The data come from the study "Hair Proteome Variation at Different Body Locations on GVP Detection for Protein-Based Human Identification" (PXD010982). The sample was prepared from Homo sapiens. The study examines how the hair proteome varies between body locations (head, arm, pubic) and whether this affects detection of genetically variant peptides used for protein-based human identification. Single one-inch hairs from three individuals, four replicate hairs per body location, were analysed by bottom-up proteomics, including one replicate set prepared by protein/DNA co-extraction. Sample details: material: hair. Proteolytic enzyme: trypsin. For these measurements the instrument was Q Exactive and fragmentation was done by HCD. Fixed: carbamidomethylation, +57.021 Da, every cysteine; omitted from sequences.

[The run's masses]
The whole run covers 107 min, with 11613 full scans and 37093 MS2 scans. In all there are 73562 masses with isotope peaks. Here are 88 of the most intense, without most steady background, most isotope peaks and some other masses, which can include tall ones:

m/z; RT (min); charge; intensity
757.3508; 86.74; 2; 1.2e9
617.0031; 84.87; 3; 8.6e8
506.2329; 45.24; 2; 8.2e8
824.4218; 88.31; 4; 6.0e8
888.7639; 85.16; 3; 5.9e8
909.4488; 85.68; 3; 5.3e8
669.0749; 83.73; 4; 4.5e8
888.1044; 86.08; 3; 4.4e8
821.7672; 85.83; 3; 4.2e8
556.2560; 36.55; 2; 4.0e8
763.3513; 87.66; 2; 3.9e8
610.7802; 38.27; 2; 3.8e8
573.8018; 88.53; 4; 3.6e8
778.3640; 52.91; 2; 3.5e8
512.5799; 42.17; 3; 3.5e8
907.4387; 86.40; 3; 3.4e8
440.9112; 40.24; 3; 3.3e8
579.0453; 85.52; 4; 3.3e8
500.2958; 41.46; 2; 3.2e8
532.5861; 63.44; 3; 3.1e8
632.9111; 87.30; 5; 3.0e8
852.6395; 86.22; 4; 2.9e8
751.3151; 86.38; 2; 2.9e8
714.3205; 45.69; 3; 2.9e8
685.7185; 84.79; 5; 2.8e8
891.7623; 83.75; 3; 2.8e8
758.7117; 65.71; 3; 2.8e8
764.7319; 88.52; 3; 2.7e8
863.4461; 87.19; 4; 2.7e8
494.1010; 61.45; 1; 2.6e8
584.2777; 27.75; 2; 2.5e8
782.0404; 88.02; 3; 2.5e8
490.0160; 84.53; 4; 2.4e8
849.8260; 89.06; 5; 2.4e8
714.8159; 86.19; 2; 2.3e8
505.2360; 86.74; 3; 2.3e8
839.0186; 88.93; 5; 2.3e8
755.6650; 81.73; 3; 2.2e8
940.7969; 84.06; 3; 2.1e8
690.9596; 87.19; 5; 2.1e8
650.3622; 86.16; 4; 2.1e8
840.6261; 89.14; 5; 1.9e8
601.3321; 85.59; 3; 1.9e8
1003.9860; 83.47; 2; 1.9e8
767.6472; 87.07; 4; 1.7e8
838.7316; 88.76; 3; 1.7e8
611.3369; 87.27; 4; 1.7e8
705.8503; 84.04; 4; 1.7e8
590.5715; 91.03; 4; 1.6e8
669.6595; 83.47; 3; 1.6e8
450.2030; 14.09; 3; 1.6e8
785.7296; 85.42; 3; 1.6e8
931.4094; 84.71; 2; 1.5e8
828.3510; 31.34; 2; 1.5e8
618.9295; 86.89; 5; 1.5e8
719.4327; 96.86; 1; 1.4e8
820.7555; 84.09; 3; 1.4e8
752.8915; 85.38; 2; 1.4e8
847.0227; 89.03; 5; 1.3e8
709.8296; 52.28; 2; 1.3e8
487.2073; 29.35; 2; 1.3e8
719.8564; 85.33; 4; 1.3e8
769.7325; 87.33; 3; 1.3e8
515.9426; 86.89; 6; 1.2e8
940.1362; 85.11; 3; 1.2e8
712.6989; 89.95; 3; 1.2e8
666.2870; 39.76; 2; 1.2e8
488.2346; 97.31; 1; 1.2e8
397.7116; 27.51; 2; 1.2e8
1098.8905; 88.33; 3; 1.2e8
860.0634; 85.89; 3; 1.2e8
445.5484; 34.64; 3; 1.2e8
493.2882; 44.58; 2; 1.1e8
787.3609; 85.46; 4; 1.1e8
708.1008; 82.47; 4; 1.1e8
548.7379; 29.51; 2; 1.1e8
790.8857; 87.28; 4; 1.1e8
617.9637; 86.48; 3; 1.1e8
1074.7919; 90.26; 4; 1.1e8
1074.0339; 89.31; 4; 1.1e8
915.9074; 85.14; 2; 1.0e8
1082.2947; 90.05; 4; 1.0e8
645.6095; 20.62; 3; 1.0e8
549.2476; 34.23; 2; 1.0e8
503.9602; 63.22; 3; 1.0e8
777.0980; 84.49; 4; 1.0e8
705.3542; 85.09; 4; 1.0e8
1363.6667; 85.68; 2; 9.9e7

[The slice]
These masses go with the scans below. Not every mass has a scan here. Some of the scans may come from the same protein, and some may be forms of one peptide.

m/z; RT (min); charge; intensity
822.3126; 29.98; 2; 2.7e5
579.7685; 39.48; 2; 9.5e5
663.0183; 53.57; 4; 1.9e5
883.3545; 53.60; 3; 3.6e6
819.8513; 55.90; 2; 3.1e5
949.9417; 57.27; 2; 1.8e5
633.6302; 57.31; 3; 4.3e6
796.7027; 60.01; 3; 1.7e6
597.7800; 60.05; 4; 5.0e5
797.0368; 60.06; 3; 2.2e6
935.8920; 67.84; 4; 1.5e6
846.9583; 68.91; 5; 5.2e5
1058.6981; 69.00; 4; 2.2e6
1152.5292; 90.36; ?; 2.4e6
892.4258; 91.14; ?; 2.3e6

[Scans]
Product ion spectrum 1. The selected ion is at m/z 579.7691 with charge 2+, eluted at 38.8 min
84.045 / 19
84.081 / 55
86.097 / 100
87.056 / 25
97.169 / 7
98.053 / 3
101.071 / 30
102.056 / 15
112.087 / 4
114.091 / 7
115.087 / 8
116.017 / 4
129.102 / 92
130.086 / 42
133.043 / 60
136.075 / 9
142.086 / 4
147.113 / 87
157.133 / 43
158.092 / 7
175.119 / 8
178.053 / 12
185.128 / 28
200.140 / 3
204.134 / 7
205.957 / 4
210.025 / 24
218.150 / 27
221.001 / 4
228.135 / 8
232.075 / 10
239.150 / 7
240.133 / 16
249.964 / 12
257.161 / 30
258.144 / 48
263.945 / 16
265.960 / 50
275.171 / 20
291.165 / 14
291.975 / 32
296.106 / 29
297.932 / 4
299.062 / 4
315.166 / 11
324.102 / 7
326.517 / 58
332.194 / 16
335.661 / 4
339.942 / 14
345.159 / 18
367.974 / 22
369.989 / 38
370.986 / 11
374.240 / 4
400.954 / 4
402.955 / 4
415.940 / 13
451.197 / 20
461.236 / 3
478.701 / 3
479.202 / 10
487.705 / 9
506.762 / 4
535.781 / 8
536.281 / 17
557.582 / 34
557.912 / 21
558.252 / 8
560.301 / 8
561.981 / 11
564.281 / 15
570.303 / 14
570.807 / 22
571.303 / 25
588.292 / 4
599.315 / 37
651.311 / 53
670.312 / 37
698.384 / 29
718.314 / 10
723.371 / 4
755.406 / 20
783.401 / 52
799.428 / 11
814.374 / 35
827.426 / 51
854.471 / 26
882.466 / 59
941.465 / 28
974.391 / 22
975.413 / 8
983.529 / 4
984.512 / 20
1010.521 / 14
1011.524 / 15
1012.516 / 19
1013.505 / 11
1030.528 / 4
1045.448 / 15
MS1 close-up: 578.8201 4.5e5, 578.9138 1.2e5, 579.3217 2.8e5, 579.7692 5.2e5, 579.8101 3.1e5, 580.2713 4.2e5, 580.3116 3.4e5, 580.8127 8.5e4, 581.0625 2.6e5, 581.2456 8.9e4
Leading candidate: LACYSLCSGK, 99%
Source protein: Keratin-associated protein 10-11 (KRTAP10-11, P60412) (or a close relative)
Identified fragments:
m/z 147.113: y1
m/z 204.134: y2
m/z 291.165: y3
m/z 451.197: y4
m/z 564.281: y5
m/z 651.311: y6
m/z 814.374: y7
m/z 487.705: y8++
m/z 1045.448: y9
m/z 185.128: b2
m/z 345.159: b3
m/z 129.102: y1-H2O
m/z 130.086: y1-NH3
m/z 478.701: y8-H2O++
m/z 157.133: a2
m/z 84.081: Imm-K-NH3
m/z 86.097: Imm-L/I
m/z 133.043: Imm-C(cam)
m/z 136.075: Imm-Y

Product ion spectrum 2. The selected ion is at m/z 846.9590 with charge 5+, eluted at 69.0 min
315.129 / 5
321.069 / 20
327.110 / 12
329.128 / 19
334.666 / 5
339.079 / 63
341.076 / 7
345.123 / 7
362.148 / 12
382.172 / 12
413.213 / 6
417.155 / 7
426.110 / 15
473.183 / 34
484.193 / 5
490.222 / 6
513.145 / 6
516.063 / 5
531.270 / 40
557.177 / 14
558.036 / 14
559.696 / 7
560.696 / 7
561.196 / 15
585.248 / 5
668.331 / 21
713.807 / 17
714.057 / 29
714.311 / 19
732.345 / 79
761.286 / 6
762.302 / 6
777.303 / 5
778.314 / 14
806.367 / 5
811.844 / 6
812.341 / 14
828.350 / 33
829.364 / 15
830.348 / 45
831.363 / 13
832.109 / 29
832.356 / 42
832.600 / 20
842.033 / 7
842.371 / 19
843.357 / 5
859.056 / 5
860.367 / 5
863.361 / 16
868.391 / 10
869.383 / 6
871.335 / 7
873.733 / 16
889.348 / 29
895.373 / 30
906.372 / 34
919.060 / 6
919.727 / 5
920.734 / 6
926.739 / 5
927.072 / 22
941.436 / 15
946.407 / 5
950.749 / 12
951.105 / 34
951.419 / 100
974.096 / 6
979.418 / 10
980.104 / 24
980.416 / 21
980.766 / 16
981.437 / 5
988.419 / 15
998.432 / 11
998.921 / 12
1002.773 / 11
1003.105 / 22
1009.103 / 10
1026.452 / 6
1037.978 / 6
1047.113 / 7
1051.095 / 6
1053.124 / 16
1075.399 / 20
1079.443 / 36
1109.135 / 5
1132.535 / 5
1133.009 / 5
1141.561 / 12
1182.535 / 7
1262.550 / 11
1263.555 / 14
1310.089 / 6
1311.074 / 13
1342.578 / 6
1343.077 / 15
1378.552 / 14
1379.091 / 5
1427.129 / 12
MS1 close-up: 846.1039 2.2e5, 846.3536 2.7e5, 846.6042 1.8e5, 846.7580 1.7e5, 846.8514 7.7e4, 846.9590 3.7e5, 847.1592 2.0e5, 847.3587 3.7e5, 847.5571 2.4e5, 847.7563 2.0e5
Leading candidate: ASSSRCQ[Deamidated]QPSCQPACCTTSCCRPSSSVSLLCHPVCR at M+1, 90%
Source protein: Keratin-associated protein 10-11 (KRTAP10-11, P60412) (or a close relative)
Identified fragments:
m/z 531.270: y4
m/z 668.331: y5
m/z 334.666: y5++
m/z 828.350: y6
m/z 941.436: y7
m/z 1141.561: y9
m/z 1037.978: y17++
m/z 1182.535: y20++
m/z 1262.550: y21++
m/z 842.033: y21+++
m/z 1342.578: y22++
m/z 895.373: y22+++
m/z 919.060: y23+++
m/z 951.419: y24+++
m/z 778.314: b7
m/z 906.372: b8
m/z 1378.552: b12
m/z 315.129: b4-H2O
m/z 761.286: b7-NH3
m/z 889.348: b8-NH3
m/z 843.357: p-NH3^5
m/z 327.110: internal PSC-H2O
m/z 329.128: internal PAC
m/z 345.123: internal PSC
m/z 473.183: internal QPSC
m/z 842.371: y21+++ isotope
m/z 1343.077: y22++ isotope

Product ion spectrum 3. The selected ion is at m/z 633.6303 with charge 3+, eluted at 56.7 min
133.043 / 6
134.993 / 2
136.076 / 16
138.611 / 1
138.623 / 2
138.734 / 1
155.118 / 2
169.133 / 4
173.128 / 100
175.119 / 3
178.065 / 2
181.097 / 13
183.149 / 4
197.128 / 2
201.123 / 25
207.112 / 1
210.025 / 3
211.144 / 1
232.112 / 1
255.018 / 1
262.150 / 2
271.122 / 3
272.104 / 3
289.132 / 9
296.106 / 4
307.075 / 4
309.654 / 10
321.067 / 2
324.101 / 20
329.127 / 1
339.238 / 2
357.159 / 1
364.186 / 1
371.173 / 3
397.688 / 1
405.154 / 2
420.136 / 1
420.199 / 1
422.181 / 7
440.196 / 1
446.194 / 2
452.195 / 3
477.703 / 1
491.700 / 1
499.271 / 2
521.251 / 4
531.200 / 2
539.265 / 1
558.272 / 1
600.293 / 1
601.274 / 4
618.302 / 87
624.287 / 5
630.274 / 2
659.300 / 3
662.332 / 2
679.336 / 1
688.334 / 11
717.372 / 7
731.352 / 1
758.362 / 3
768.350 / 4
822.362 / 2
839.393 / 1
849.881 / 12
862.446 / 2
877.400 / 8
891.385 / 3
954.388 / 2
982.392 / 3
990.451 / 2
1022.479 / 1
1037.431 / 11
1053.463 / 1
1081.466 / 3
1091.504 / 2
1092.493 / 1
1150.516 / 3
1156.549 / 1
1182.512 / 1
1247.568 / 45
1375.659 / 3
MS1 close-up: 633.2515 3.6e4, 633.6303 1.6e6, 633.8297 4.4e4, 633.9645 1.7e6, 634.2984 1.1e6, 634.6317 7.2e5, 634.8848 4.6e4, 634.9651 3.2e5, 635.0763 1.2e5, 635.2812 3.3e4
Leading candidate: TVYCKPICCVPVCSR, 99%
Source protein: Keratin-associated protein 10-11 (KRTAP10-11, P60412) (or a close relative)
Identified fragments:
m/z 175.119: y1
m/z 262.150: y2
m/z 422.181: y3
m/z 521.251: y4
m/z 618.302: y5
m/z 309.654: y5++
m/z 717.372: y6
m/z 877.400: y7
m/z 1037.431: y8
m/z 1150.516: y9
m/z 1247.568: y10
m/z 624.287: y10++
m/z 1375.659: y11
m/z 688.334: y11++
m/z 768.350: y12++
m/z 849.881: y13++
m/z 201.123: b2
m/z 364.186: b3
m/z 862.446: b7
m/z 1022.479: b8
m/z 1182.512: b9
m/z 405.154: y3-NH3
m/z 600.293: y5-H2O
m/z 601.274: y5-NH3
m/z 679.336: y11-H2O++
m/z 731.352: b6-H2O
m/z 173.128: a2
m/z 169.133: internal VP-CO
m/z 183.149: internal PI-CO
m/z 197.128: internal VP
m/z 211.144: internal PI
m/z 289.132: internal CK
m/z 296.106: internal YC-CO
m/z 321.067: internal CC
m/z 324.101: internal YC
m/z 339.238: internal KPI
m/z 357.159: internal CVP
m/z 371.173: internal PIC
m/z 420.136: internal CCV
m/z 452.195: internal YCK
m/z 499.271: internal CKPI
m/z 630.274: internal PICCV
m/z 133.043: Imm-C(cam)
m/z 136.076: Imm-Y

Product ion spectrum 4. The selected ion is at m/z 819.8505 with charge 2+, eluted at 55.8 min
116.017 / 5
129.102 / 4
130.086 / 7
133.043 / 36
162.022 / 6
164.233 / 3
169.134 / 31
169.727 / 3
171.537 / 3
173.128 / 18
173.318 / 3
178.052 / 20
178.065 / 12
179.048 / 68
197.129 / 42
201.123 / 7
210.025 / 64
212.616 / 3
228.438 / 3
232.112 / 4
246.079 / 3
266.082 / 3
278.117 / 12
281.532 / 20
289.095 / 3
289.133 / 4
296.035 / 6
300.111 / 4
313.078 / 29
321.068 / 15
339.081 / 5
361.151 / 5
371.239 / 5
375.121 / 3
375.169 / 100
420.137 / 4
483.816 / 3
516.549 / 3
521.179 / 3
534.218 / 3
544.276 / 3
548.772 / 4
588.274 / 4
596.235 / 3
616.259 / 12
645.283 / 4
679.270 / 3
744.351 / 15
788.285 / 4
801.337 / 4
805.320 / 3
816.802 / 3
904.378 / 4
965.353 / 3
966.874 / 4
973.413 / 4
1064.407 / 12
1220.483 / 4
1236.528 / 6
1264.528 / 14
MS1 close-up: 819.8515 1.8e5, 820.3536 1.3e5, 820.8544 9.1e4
Leading candidate: TVCCKPVCCVPVC, 99%
Source protein: Keratin-associated protein 10-11 (KRTAP10-11, P60412) (or a close relative)
Identified fragments:
m/z 179.048: y1
m/z 278.117: y2
m/z 375.169: y3
m/z 201.123: b2
m/z 361.151: b3
m/z 521.179: b4
m/z 1264.528: b10
m/z 173.128: a2
m/z 1236.528: a10
m/z 420.137: internal VCC
m/z 616.259: internal PVCCV
m/z 133.043: Imm-C(cam)

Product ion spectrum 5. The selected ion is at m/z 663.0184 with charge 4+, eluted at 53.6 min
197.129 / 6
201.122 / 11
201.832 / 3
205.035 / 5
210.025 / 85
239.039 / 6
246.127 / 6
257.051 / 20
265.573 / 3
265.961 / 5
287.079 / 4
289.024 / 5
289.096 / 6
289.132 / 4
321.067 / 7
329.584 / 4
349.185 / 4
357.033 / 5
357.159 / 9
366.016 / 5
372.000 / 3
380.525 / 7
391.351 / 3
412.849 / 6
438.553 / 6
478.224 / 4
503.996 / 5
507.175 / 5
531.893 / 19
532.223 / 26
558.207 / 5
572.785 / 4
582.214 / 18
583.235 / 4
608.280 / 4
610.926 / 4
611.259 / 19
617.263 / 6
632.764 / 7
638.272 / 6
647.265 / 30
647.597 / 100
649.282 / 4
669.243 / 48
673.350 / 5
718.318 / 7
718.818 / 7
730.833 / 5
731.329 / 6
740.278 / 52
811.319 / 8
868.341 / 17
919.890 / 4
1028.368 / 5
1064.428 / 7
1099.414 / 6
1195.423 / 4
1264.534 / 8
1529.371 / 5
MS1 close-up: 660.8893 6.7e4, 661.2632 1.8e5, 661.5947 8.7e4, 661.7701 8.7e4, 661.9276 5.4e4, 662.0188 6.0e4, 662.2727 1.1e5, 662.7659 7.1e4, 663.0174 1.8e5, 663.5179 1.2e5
Leading candidate: TVCCKPVCCVPVCCGAASSCCR at M+1, 99%
Source protein: Keratin-associated protein 10-11 (KRTAP10-11, P60412) (or a close relative)
Identified fragments:
m/z 582.214: y4
m/z 669.243: y5
m/z 740.278: y6
m/z 811.319: y7
m/z 868.341: y8
m/z 1028.368: y9
m/z 1064.428: y18++
m/z 201.122: b2
m/z 649.282: b5
m/z 583.235: b9++
m/z 1264.534: b10
m/z 632.764: b10++
m/z 730.833: b12++
m/z 289.096: internal CGA
m/z 357.159: internal PVC
m/z 731.329: b12++ isotope

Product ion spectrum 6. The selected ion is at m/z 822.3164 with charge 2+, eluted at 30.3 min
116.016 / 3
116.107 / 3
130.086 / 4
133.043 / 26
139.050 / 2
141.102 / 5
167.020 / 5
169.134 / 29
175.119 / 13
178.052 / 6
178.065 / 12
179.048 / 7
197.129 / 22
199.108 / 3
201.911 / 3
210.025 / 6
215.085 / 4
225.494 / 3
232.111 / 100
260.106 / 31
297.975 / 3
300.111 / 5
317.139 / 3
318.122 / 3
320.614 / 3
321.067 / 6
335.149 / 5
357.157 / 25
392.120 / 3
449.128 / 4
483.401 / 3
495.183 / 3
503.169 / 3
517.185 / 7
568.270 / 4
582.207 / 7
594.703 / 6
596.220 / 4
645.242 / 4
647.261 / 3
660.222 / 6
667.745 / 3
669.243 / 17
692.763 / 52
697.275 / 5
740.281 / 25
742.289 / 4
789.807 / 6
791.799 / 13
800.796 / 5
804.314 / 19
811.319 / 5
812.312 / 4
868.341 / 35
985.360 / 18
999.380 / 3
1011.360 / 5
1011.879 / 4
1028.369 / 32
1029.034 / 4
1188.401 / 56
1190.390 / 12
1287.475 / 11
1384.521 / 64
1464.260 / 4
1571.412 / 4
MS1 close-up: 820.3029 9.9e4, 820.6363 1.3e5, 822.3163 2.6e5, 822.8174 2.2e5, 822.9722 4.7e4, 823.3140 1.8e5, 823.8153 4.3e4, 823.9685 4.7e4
Leading candidate: CVPVCCGAASSCCR, 99%
Source protein: Keratin-associated protein 10-11 (KRTAP10-11, P60412) (or a close relative)
Identified fragments:
m/z 175.119: y1
m/z 335.149: y2
m/z 495.183: y3
m/z 582.207: y4
m/z 669.243: y5
m/z 740.281: y6
m/z 811.319: y7
m/z 868.341: y8
m/z 1028.369: y9
m/z 1188.401: y10
m/z 594.703: y10++
m/z 1287.475: y11
m/z 1384.521: y12
m/z 692.763: y12++
m/z 260.106: b2
m/z 357.157: b3
m/z 317.139: y2-H2O
m/z 318.122: y2-NH3
m/z 133.043: a1
m/z 232.111: a2
m/z 169.134: internal VP-CO
m/z 197.129: internal VP
m/z 321.067: internal CC
m/z 449.128: internal CCGA
m/z 517.185: internal PVCC

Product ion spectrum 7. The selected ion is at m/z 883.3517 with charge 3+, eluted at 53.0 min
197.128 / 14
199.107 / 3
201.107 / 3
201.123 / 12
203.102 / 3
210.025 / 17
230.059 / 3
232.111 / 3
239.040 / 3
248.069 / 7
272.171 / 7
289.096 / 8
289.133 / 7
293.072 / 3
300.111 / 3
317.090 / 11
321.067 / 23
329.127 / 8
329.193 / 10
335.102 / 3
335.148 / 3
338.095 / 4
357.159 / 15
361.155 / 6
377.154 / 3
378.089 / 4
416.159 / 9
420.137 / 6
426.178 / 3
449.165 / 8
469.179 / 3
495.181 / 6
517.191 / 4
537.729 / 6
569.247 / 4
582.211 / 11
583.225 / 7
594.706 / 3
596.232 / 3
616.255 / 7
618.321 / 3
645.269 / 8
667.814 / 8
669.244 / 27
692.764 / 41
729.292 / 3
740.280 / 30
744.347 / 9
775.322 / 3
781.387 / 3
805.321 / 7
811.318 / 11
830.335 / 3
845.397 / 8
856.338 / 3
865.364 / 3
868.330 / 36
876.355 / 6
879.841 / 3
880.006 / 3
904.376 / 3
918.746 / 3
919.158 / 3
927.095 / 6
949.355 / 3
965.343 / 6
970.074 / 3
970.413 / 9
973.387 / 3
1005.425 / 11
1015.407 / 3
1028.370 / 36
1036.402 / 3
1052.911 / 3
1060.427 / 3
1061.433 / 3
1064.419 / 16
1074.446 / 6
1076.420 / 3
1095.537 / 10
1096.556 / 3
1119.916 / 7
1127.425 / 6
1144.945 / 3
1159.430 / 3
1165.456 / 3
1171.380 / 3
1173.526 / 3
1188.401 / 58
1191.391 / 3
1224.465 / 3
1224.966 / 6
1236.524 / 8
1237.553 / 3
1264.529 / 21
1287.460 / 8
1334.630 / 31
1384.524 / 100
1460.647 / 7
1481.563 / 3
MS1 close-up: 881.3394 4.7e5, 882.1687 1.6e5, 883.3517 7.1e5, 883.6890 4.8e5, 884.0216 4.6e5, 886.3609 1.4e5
Against scan 6, the neutral mass is about 1004.42 Da heavier. The peaks in common include scan 6's y7, y8, y9, y10, y10++, y11, y12 and y12++. Moved by the same mass: scan 6's b2 to 1264.529 (b10 here).
Leading candidate: TVCCKPVCCVPVCCGAASSCCR, 99%
Source protein: Keratin-associated protein 10-11 (KRTAP10-11, P60412) (or a close relative)
Identified fragments:
m/z 335.148: y2
m/z 495.181: y3
m/z 582.211: y4
m/z 669.244: y5
m/z 740.280: y6
m/z 811.318: y7
m/z 868.330: y8
m/z 1028.370: y9
m/z 1188.401: y10
m/z 594.706: y10++
m/z 1287.460: y11
m/z 1384.524: y12
m/z 692.764: y12++
m/z 1224.465: y20++
m/z 201.123: b2
m/z 361.155: b3
m/z 845.397: b7
m/z 1005.425: b8
m/z 1165.456: b9
m/z 1264.529: b10
m/z 1460.647: b12
m/z 1171.380: y10-NH3
m/z 197.128: internal PV
m/z 230.059: internal SC-H2O
m/z 248.069: internal SC
m/z 289.096: internal CGA
m/z 289.133: internal CK
m/z 293.072: internal CC-CO
m/z 317.090: internal SSC-H2O
m/z 321.067: internal CC
m/z 335.102: internal SSC
m/z 357.159: internal PVC
m/z 378.089: internal CCG
m/z 420.137: internal VCC
m/z 449.165: internal CCK
m/z 517.191: internal PVCC
m/z 616.255: internal PVCCV
m/z 1224.966: y20++ isotope

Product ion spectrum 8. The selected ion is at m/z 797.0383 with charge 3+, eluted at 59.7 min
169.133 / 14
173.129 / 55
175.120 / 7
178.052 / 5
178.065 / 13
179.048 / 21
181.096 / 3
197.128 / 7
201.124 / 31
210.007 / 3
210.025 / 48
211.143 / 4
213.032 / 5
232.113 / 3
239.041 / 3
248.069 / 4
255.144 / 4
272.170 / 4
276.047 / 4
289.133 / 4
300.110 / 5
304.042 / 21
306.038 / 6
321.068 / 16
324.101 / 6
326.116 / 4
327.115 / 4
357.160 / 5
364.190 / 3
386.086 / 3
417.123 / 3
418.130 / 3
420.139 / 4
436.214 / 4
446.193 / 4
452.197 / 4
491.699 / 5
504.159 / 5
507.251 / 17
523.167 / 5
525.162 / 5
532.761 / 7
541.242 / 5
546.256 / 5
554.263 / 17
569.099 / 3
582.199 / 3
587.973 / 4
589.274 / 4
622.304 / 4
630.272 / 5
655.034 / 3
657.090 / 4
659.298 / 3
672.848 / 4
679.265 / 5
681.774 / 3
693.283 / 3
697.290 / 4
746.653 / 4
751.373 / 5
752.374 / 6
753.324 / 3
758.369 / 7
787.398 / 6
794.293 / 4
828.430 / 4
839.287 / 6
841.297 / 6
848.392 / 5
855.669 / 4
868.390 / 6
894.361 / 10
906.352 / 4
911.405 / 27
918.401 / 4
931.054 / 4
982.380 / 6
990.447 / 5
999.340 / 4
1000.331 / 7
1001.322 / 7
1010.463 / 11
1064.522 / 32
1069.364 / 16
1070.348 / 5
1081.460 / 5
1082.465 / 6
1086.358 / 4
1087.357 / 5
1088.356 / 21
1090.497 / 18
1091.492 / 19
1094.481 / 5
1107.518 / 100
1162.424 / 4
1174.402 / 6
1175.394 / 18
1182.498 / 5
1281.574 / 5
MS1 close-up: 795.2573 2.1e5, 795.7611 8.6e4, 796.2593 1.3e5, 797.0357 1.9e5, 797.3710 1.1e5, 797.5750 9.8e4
Leading candidate: TVYCKPICCVPVCSRASSSR at M+2, 50%
Source protein: Keratin-associated protein 10-11 (KRTAP10-11, P60412) (or a close relative), if the peptide is right
Identified fragments:
m/z 175.120: y1
m/z 436.214: y4
m/z 507.251: y5
m/z 868.390: y15++
m/z 201.124: b2
m/z 364.190: b3
m/z 1182.498: b9
m/z 1281.574: b10
m/z 173.129: a2

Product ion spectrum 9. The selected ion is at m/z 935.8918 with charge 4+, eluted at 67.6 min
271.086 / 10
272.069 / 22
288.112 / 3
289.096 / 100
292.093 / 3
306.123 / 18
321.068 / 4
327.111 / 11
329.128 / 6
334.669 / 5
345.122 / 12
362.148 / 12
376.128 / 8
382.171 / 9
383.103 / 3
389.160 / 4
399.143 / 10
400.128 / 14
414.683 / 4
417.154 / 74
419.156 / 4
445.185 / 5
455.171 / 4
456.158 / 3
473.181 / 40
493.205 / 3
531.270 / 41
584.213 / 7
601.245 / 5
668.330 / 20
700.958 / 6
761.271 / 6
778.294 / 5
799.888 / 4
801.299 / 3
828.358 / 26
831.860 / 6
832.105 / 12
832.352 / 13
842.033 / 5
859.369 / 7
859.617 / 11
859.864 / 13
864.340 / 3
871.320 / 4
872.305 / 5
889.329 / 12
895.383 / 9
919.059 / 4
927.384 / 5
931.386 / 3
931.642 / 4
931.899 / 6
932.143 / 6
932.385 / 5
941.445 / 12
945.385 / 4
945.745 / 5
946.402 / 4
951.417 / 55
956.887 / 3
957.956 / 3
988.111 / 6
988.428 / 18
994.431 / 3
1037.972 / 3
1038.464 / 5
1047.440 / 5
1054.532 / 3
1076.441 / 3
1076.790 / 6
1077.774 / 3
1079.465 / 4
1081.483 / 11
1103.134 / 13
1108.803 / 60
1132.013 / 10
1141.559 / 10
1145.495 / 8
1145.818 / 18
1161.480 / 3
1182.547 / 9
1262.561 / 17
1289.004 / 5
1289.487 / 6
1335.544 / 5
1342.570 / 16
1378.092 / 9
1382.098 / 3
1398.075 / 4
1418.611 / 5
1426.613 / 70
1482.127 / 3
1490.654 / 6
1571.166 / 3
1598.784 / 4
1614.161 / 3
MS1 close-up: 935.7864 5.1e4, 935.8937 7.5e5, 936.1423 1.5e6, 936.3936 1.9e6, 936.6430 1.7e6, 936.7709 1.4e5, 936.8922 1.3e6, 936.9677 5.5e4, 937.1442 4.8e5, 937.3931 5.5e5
Leading candidate: CQQPSCQPACCTTSCCRPSSSVSLLCHPVCR, 99%
Source protein: Keratin-associated protein 10-11 (KRTAP10-11, P60412) (or a close relative)
Identified fragments:
m/z 531.270: y4
m/z 668.330: y5
m/z 334.669: y5++
m/z 828.358: y6
m/z 414.683: y6++
m/z 941.445: y7
m/z 1054.532: y8
m/z 1141.559: y9
m/z 1598.784: y14
m/z 799.888: y14++
m/z 957.956: y16++
m/z 1037.972: y17++
m/z 1081.483: y18++
m/z 1132.013: y19++
m/z 1182.547: y20++
m/z 1262.561: y21++
m/z 842.033: y21+++
m/z 1342.570: y22++
m/z 895.383: y22+++
m/z 1378.092: y23++
m/z 919.059: y23+++
m/z 1426.613: y24++
m/z 951.417: y24+++
m/z 1490.654: y25++
m/z 1047.440: y26+++
m/z 1614.161: y27++
m/z 1076.441: y27+++
m/z 1108.803: y28+++
m/z 289.096: b2
m/z 417.154: b3
m/z 601.245: b5
m/z 761.271: b6
m/z 889.329: b7
m/z 1482.127: y25-NH3++
m/z 271.086: b2-H2O
m/z 272.069: b2-NH3
m/z 399.143: b3-H2O
m/z 400.128: b3-NH3
m/z 584.213: b5-NH3
m/z 871.320: b7-H2O
m/z 872.305: b7-NH3
m/z 389.160: a3
m/z 931.386: p-H2O++++
m/z 931.642: p-NH3++++
m/z 321.068: internal CC
m/z 327.111: internal PSC-H2O
m/z 329.128: internal PAC
m/z 345.122: internal PSC
m/z 376.128: internal SCQ
m/z 473.181: internal QPSC
m/z 931.899: p-NH3++++ isotope
m/z 932.143: p-NH3++++ 2nd isotope

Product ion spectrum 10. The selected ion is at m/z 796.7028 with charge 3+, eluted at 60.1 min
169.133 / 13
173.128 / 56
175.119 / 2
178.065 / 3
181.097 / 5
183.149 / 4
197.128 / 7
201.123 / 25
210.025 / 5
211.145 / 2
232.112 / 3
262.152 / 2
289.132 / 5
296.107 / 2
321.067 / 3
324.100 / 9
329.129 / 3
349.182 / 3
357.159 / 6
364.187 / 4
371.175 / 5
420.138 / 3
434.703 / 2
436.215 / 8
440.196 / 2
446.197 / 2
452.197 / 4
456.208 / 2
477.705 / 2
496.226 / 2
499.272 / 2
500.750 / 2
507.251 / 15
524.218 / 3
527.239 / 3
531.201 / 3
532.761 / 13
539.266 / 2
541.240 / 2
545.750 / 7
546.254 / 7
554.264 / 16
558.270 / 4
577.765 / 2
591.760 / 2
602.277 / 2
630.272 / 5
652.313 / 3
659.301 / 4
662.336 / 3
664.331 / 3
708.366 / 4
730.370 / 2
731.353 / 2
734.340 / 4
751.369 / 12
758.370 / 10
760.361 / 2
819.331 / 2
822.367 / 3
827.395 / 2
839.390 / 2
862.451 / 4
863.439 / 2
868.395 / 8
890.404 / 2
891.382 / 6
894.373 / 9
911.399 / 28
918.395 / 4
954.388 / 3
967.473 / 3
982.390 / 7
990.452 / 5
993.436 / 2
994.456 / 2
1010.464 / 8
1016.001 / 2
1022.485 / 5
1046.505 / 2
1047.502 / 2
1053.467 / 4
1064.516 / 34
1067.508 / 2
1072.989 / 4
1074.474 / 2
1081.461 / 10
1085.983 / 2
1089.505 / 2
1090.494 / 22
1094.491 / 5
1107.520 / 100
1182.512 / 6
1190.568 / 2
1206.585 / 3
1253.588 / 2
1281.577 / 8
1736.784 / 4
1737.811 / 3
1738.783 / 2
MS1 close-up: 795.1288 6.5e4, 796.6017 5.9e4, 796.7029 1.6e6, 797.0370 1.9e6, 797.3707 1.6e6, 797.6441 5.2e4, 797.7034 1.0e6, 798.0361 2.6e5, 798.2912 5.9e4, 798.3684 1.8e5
Compared with scan 3, this peptide measures about 489.22 Da heavier. Shared peaks include scan 3's b2, b3, b7, b8, b9, y1 and y2. Moved by the same mass, divided by the ion's charge: that scan's y3 to 911.399 (y8 here), y4 to 1010.464 (y9 here), y5 to 1107.520 (y10 here), y5++ to 554.264 (y10++ here), y6 to 1206.585 (y11 here).
Leading candidate: TVYCKPICCVPVCSR[Deamidated]ASSSR, 90%
Source protein: Keratin-associated protein 10-11 (KRTAP10-11, P60412) (or a close relative)
Identified fragments:
m/z 175.119: y1
m/z 262.152: y2
m/z 349.182: y3
m/z 436.215: y4
m/z 507.251: y5
m/z 664.331: y6
m/z 751.369: y7
m/z 911.399: y8
m/z 456.208: y8++
m/z 1010.464: y9
m/z 1107.520: y10
m/z 554.264: y10++
m/z 1206.585: y11
m/z 1736.784: y15
m/z 1094.491: y18++
m/z 201.123: b2
m/z 364.187: b3
m/z 524.218: b4
m/z 652.313: b5
m/z 862.451: b7
m/z 1022.485: b8
m/z 1182.512: b9
m/z 591.760: b9++
m/z 1281.577: b10
m/z 734.340: y7-NH3
m/z 894.373: y8-NH3
m/z 993.436: y9-NH3
m/z 1089.505: y10-H2O
m/z 1090.494: y10-NH3
m/z 545.750: y10-NH3++
m/z 1085.983: y18-NH3++
m/z 731.353: b6-H2O
m/z 173.128: a2
m/z 1253.588: a10
m/z 169.133: internal VP-CO
m/z 183.149: internal PI-CO
m/z 197.128: internal VP
m/z 211.145: internal PI
m/z 289.132: internal CK
m/z 296.107: internal YC-CO
m/z 321.067: internal CC
m/z 324.100: internal YC
m/z 357.159: internal CVP
m/z 371.175: internal PIC
m/z 420.138: internal CCV
m/z 452.197: internal YCK
m/z 499.272: internal CKPI
m/z 630.272: internal PICCV
m/z 546.254: y10-NH3++ isotope

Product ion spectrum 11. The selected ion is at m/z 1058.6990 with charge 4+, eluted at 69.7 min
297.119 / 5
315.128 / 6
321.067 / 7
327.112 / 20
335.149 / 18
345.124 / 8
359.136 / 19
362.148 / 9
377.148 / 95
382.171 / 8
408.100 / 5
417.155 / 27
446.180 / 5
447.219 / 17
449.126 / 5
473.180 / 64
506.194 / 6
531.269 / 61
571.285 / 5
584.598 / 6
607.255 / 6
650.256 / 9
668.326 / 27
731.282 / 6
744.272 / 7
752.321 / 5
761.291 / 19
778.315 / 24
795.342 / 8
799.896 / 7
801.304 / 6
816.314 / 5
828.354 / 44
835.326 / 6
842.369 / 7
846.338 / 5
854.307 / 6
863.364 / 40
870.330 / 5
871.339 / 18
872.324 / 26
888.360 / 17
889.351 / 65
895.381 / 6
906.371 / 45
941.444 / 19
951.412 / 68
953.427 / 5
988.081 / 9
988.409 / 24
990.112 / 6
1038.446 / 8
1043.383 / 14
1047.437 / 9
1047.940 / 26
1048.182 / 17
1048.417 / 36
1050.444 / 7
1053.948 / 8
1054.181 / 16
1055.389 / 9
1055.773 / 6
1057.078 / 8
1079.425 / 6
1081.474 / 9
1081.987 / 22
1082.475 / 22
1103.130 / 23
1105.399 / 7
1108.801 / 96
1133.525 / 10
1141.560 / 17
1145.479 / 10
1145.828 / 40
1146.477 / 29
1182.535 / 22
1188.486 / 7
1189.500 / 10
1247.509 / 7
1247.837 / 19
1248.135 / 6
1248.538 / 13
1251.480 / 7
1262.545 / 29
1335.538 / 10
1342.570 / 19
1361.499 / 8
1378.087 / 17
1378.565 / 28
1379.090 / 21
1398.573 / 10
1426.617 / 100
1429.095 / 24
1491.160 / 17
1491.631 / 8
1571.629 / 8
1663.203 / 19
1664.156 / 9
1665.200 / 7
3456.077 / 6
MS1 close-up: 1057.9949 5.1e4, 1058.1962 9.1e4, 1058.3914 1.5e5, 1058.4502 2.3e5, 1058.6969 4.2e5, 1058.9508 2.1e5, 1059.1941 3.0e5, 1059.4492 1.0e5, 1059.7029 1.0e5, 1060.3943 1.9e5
Leading candidate: ASSSRCQ[Deamidated]QPSCQPACCTTSCCRPSSSVSLLCHPVCR at M+2, 90%
Source protein: Keratin-associated protein 10-11 (KRTAP10-11, P60412) (or a close relative)
Identified fragments:
m/z 335.149: y2
m/z 531.269: y4
m/z 668.326: y5
m/z 828.354: y6
m/z 941.444: y7
m/z 1141.560: y9
m/z 571.285: y9++
m/z 799.896: y14++
m/z 1081.474: y18++
m/z 1182.535: y20++
m/z 1262.545: y21++
m/z 1342.570: y22++
m/z 895.381: y22+++
m/z 1378.087: y23++
m/z 1426.617: y24++
m/z 951.412: y24+++
m/z 1047.437: y26+++
m/z 1108.801: y28+++
m/z 1247.837: y31+++
m/z 778.315: b7
m/z 906.371: b8
m/z 1378.565: b12
m/z 315.128: b4-H2O
m/z 761.291: b7-NH3
m/z 888.360: b8-H2O
m/z 889.351: b8-NH3
m/z 1361.499: b12-NH3
m/z 1053.948: p-NH3++++
m/z 321.067: internal CC
m/z 327.112: internal PSC-H2O
m/z 345.124: internal PSC
m/z 408.100: internal SCC
m/z 446.180: internal RCQ[Deamidated]
m/z 473.180: internal QPSC

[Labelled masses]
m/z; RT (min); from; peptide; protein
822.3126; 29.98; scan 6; CVPVCCGAASSCCR; KRTAP10-11 (or a close relative)
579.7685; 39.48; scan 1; LACYSLCSGK; KRTAP10-11 (or a close relative)
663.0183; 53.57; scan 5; TVCCKPVCCVPVCCGAASSCCR at M+1; KRTAP10-11 (or a close relative)
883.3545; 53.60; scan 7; TVCCKPVCCVPVCCGAASSCCR; KRTAP10-11 (or a close relative)
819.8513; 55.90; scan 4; TVCCKPVCCVPVC; KRTAP10-11 (or a close relative)
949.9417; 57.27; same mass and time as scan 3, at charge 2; TVYCKPICCVPVCSR; KRTAP10-11 (or a close relative)
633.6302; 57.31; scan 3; TVYCKPICCVPVCSR; KRTAP10-11 (or a close relative)
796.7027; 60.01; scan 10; TVYCKPICCVPVCSR[Deamidated]ASSSR; KRTAP10-11 (or a close relative)
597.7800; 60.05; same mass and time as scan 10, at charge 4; TVYCKPICCVPVCSR[Deamidated]ASSSR; KRTAP10-11 (or a close relative)
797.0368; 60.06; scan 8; TVYCKPICCVPVCSRASSSR at M+2 (uncertain); KRTAP10-11 (or a close relative), if the peptide is right
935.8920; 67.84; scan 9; CQQPSCQPACCTTSCCRPSSSVSLLCHPVCR; KRTAP10-11 (or a close relative)
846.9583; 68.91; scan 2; ASSSRCQ[Deamidated]QPSCQPACCTTSCCRPSSSVSLLCHPVCR at M+1; KRTAP10-11 (or a close relative)
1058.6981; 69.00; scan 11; ASSSRCQ[Deamidated]QPSCQPACCTTSCCRPSSSVSLLCHPVCR at M+2; KRTAP10-11 (or a close relative)
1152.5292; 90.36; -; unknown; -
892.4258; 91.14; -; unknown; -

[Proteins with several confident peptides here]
- Scans 1, 2, 3, 4, 5, 6, 7, 9, 10 and 11: 8 peptides of Keratin-associated protein 10-11 (KRTAP10-11, P60412). These scans cover residues 107-128, 196-246 and 285-294 of its 298 residues. 1 of the peptides could also come from a close relative. Scan 8 may belong here too.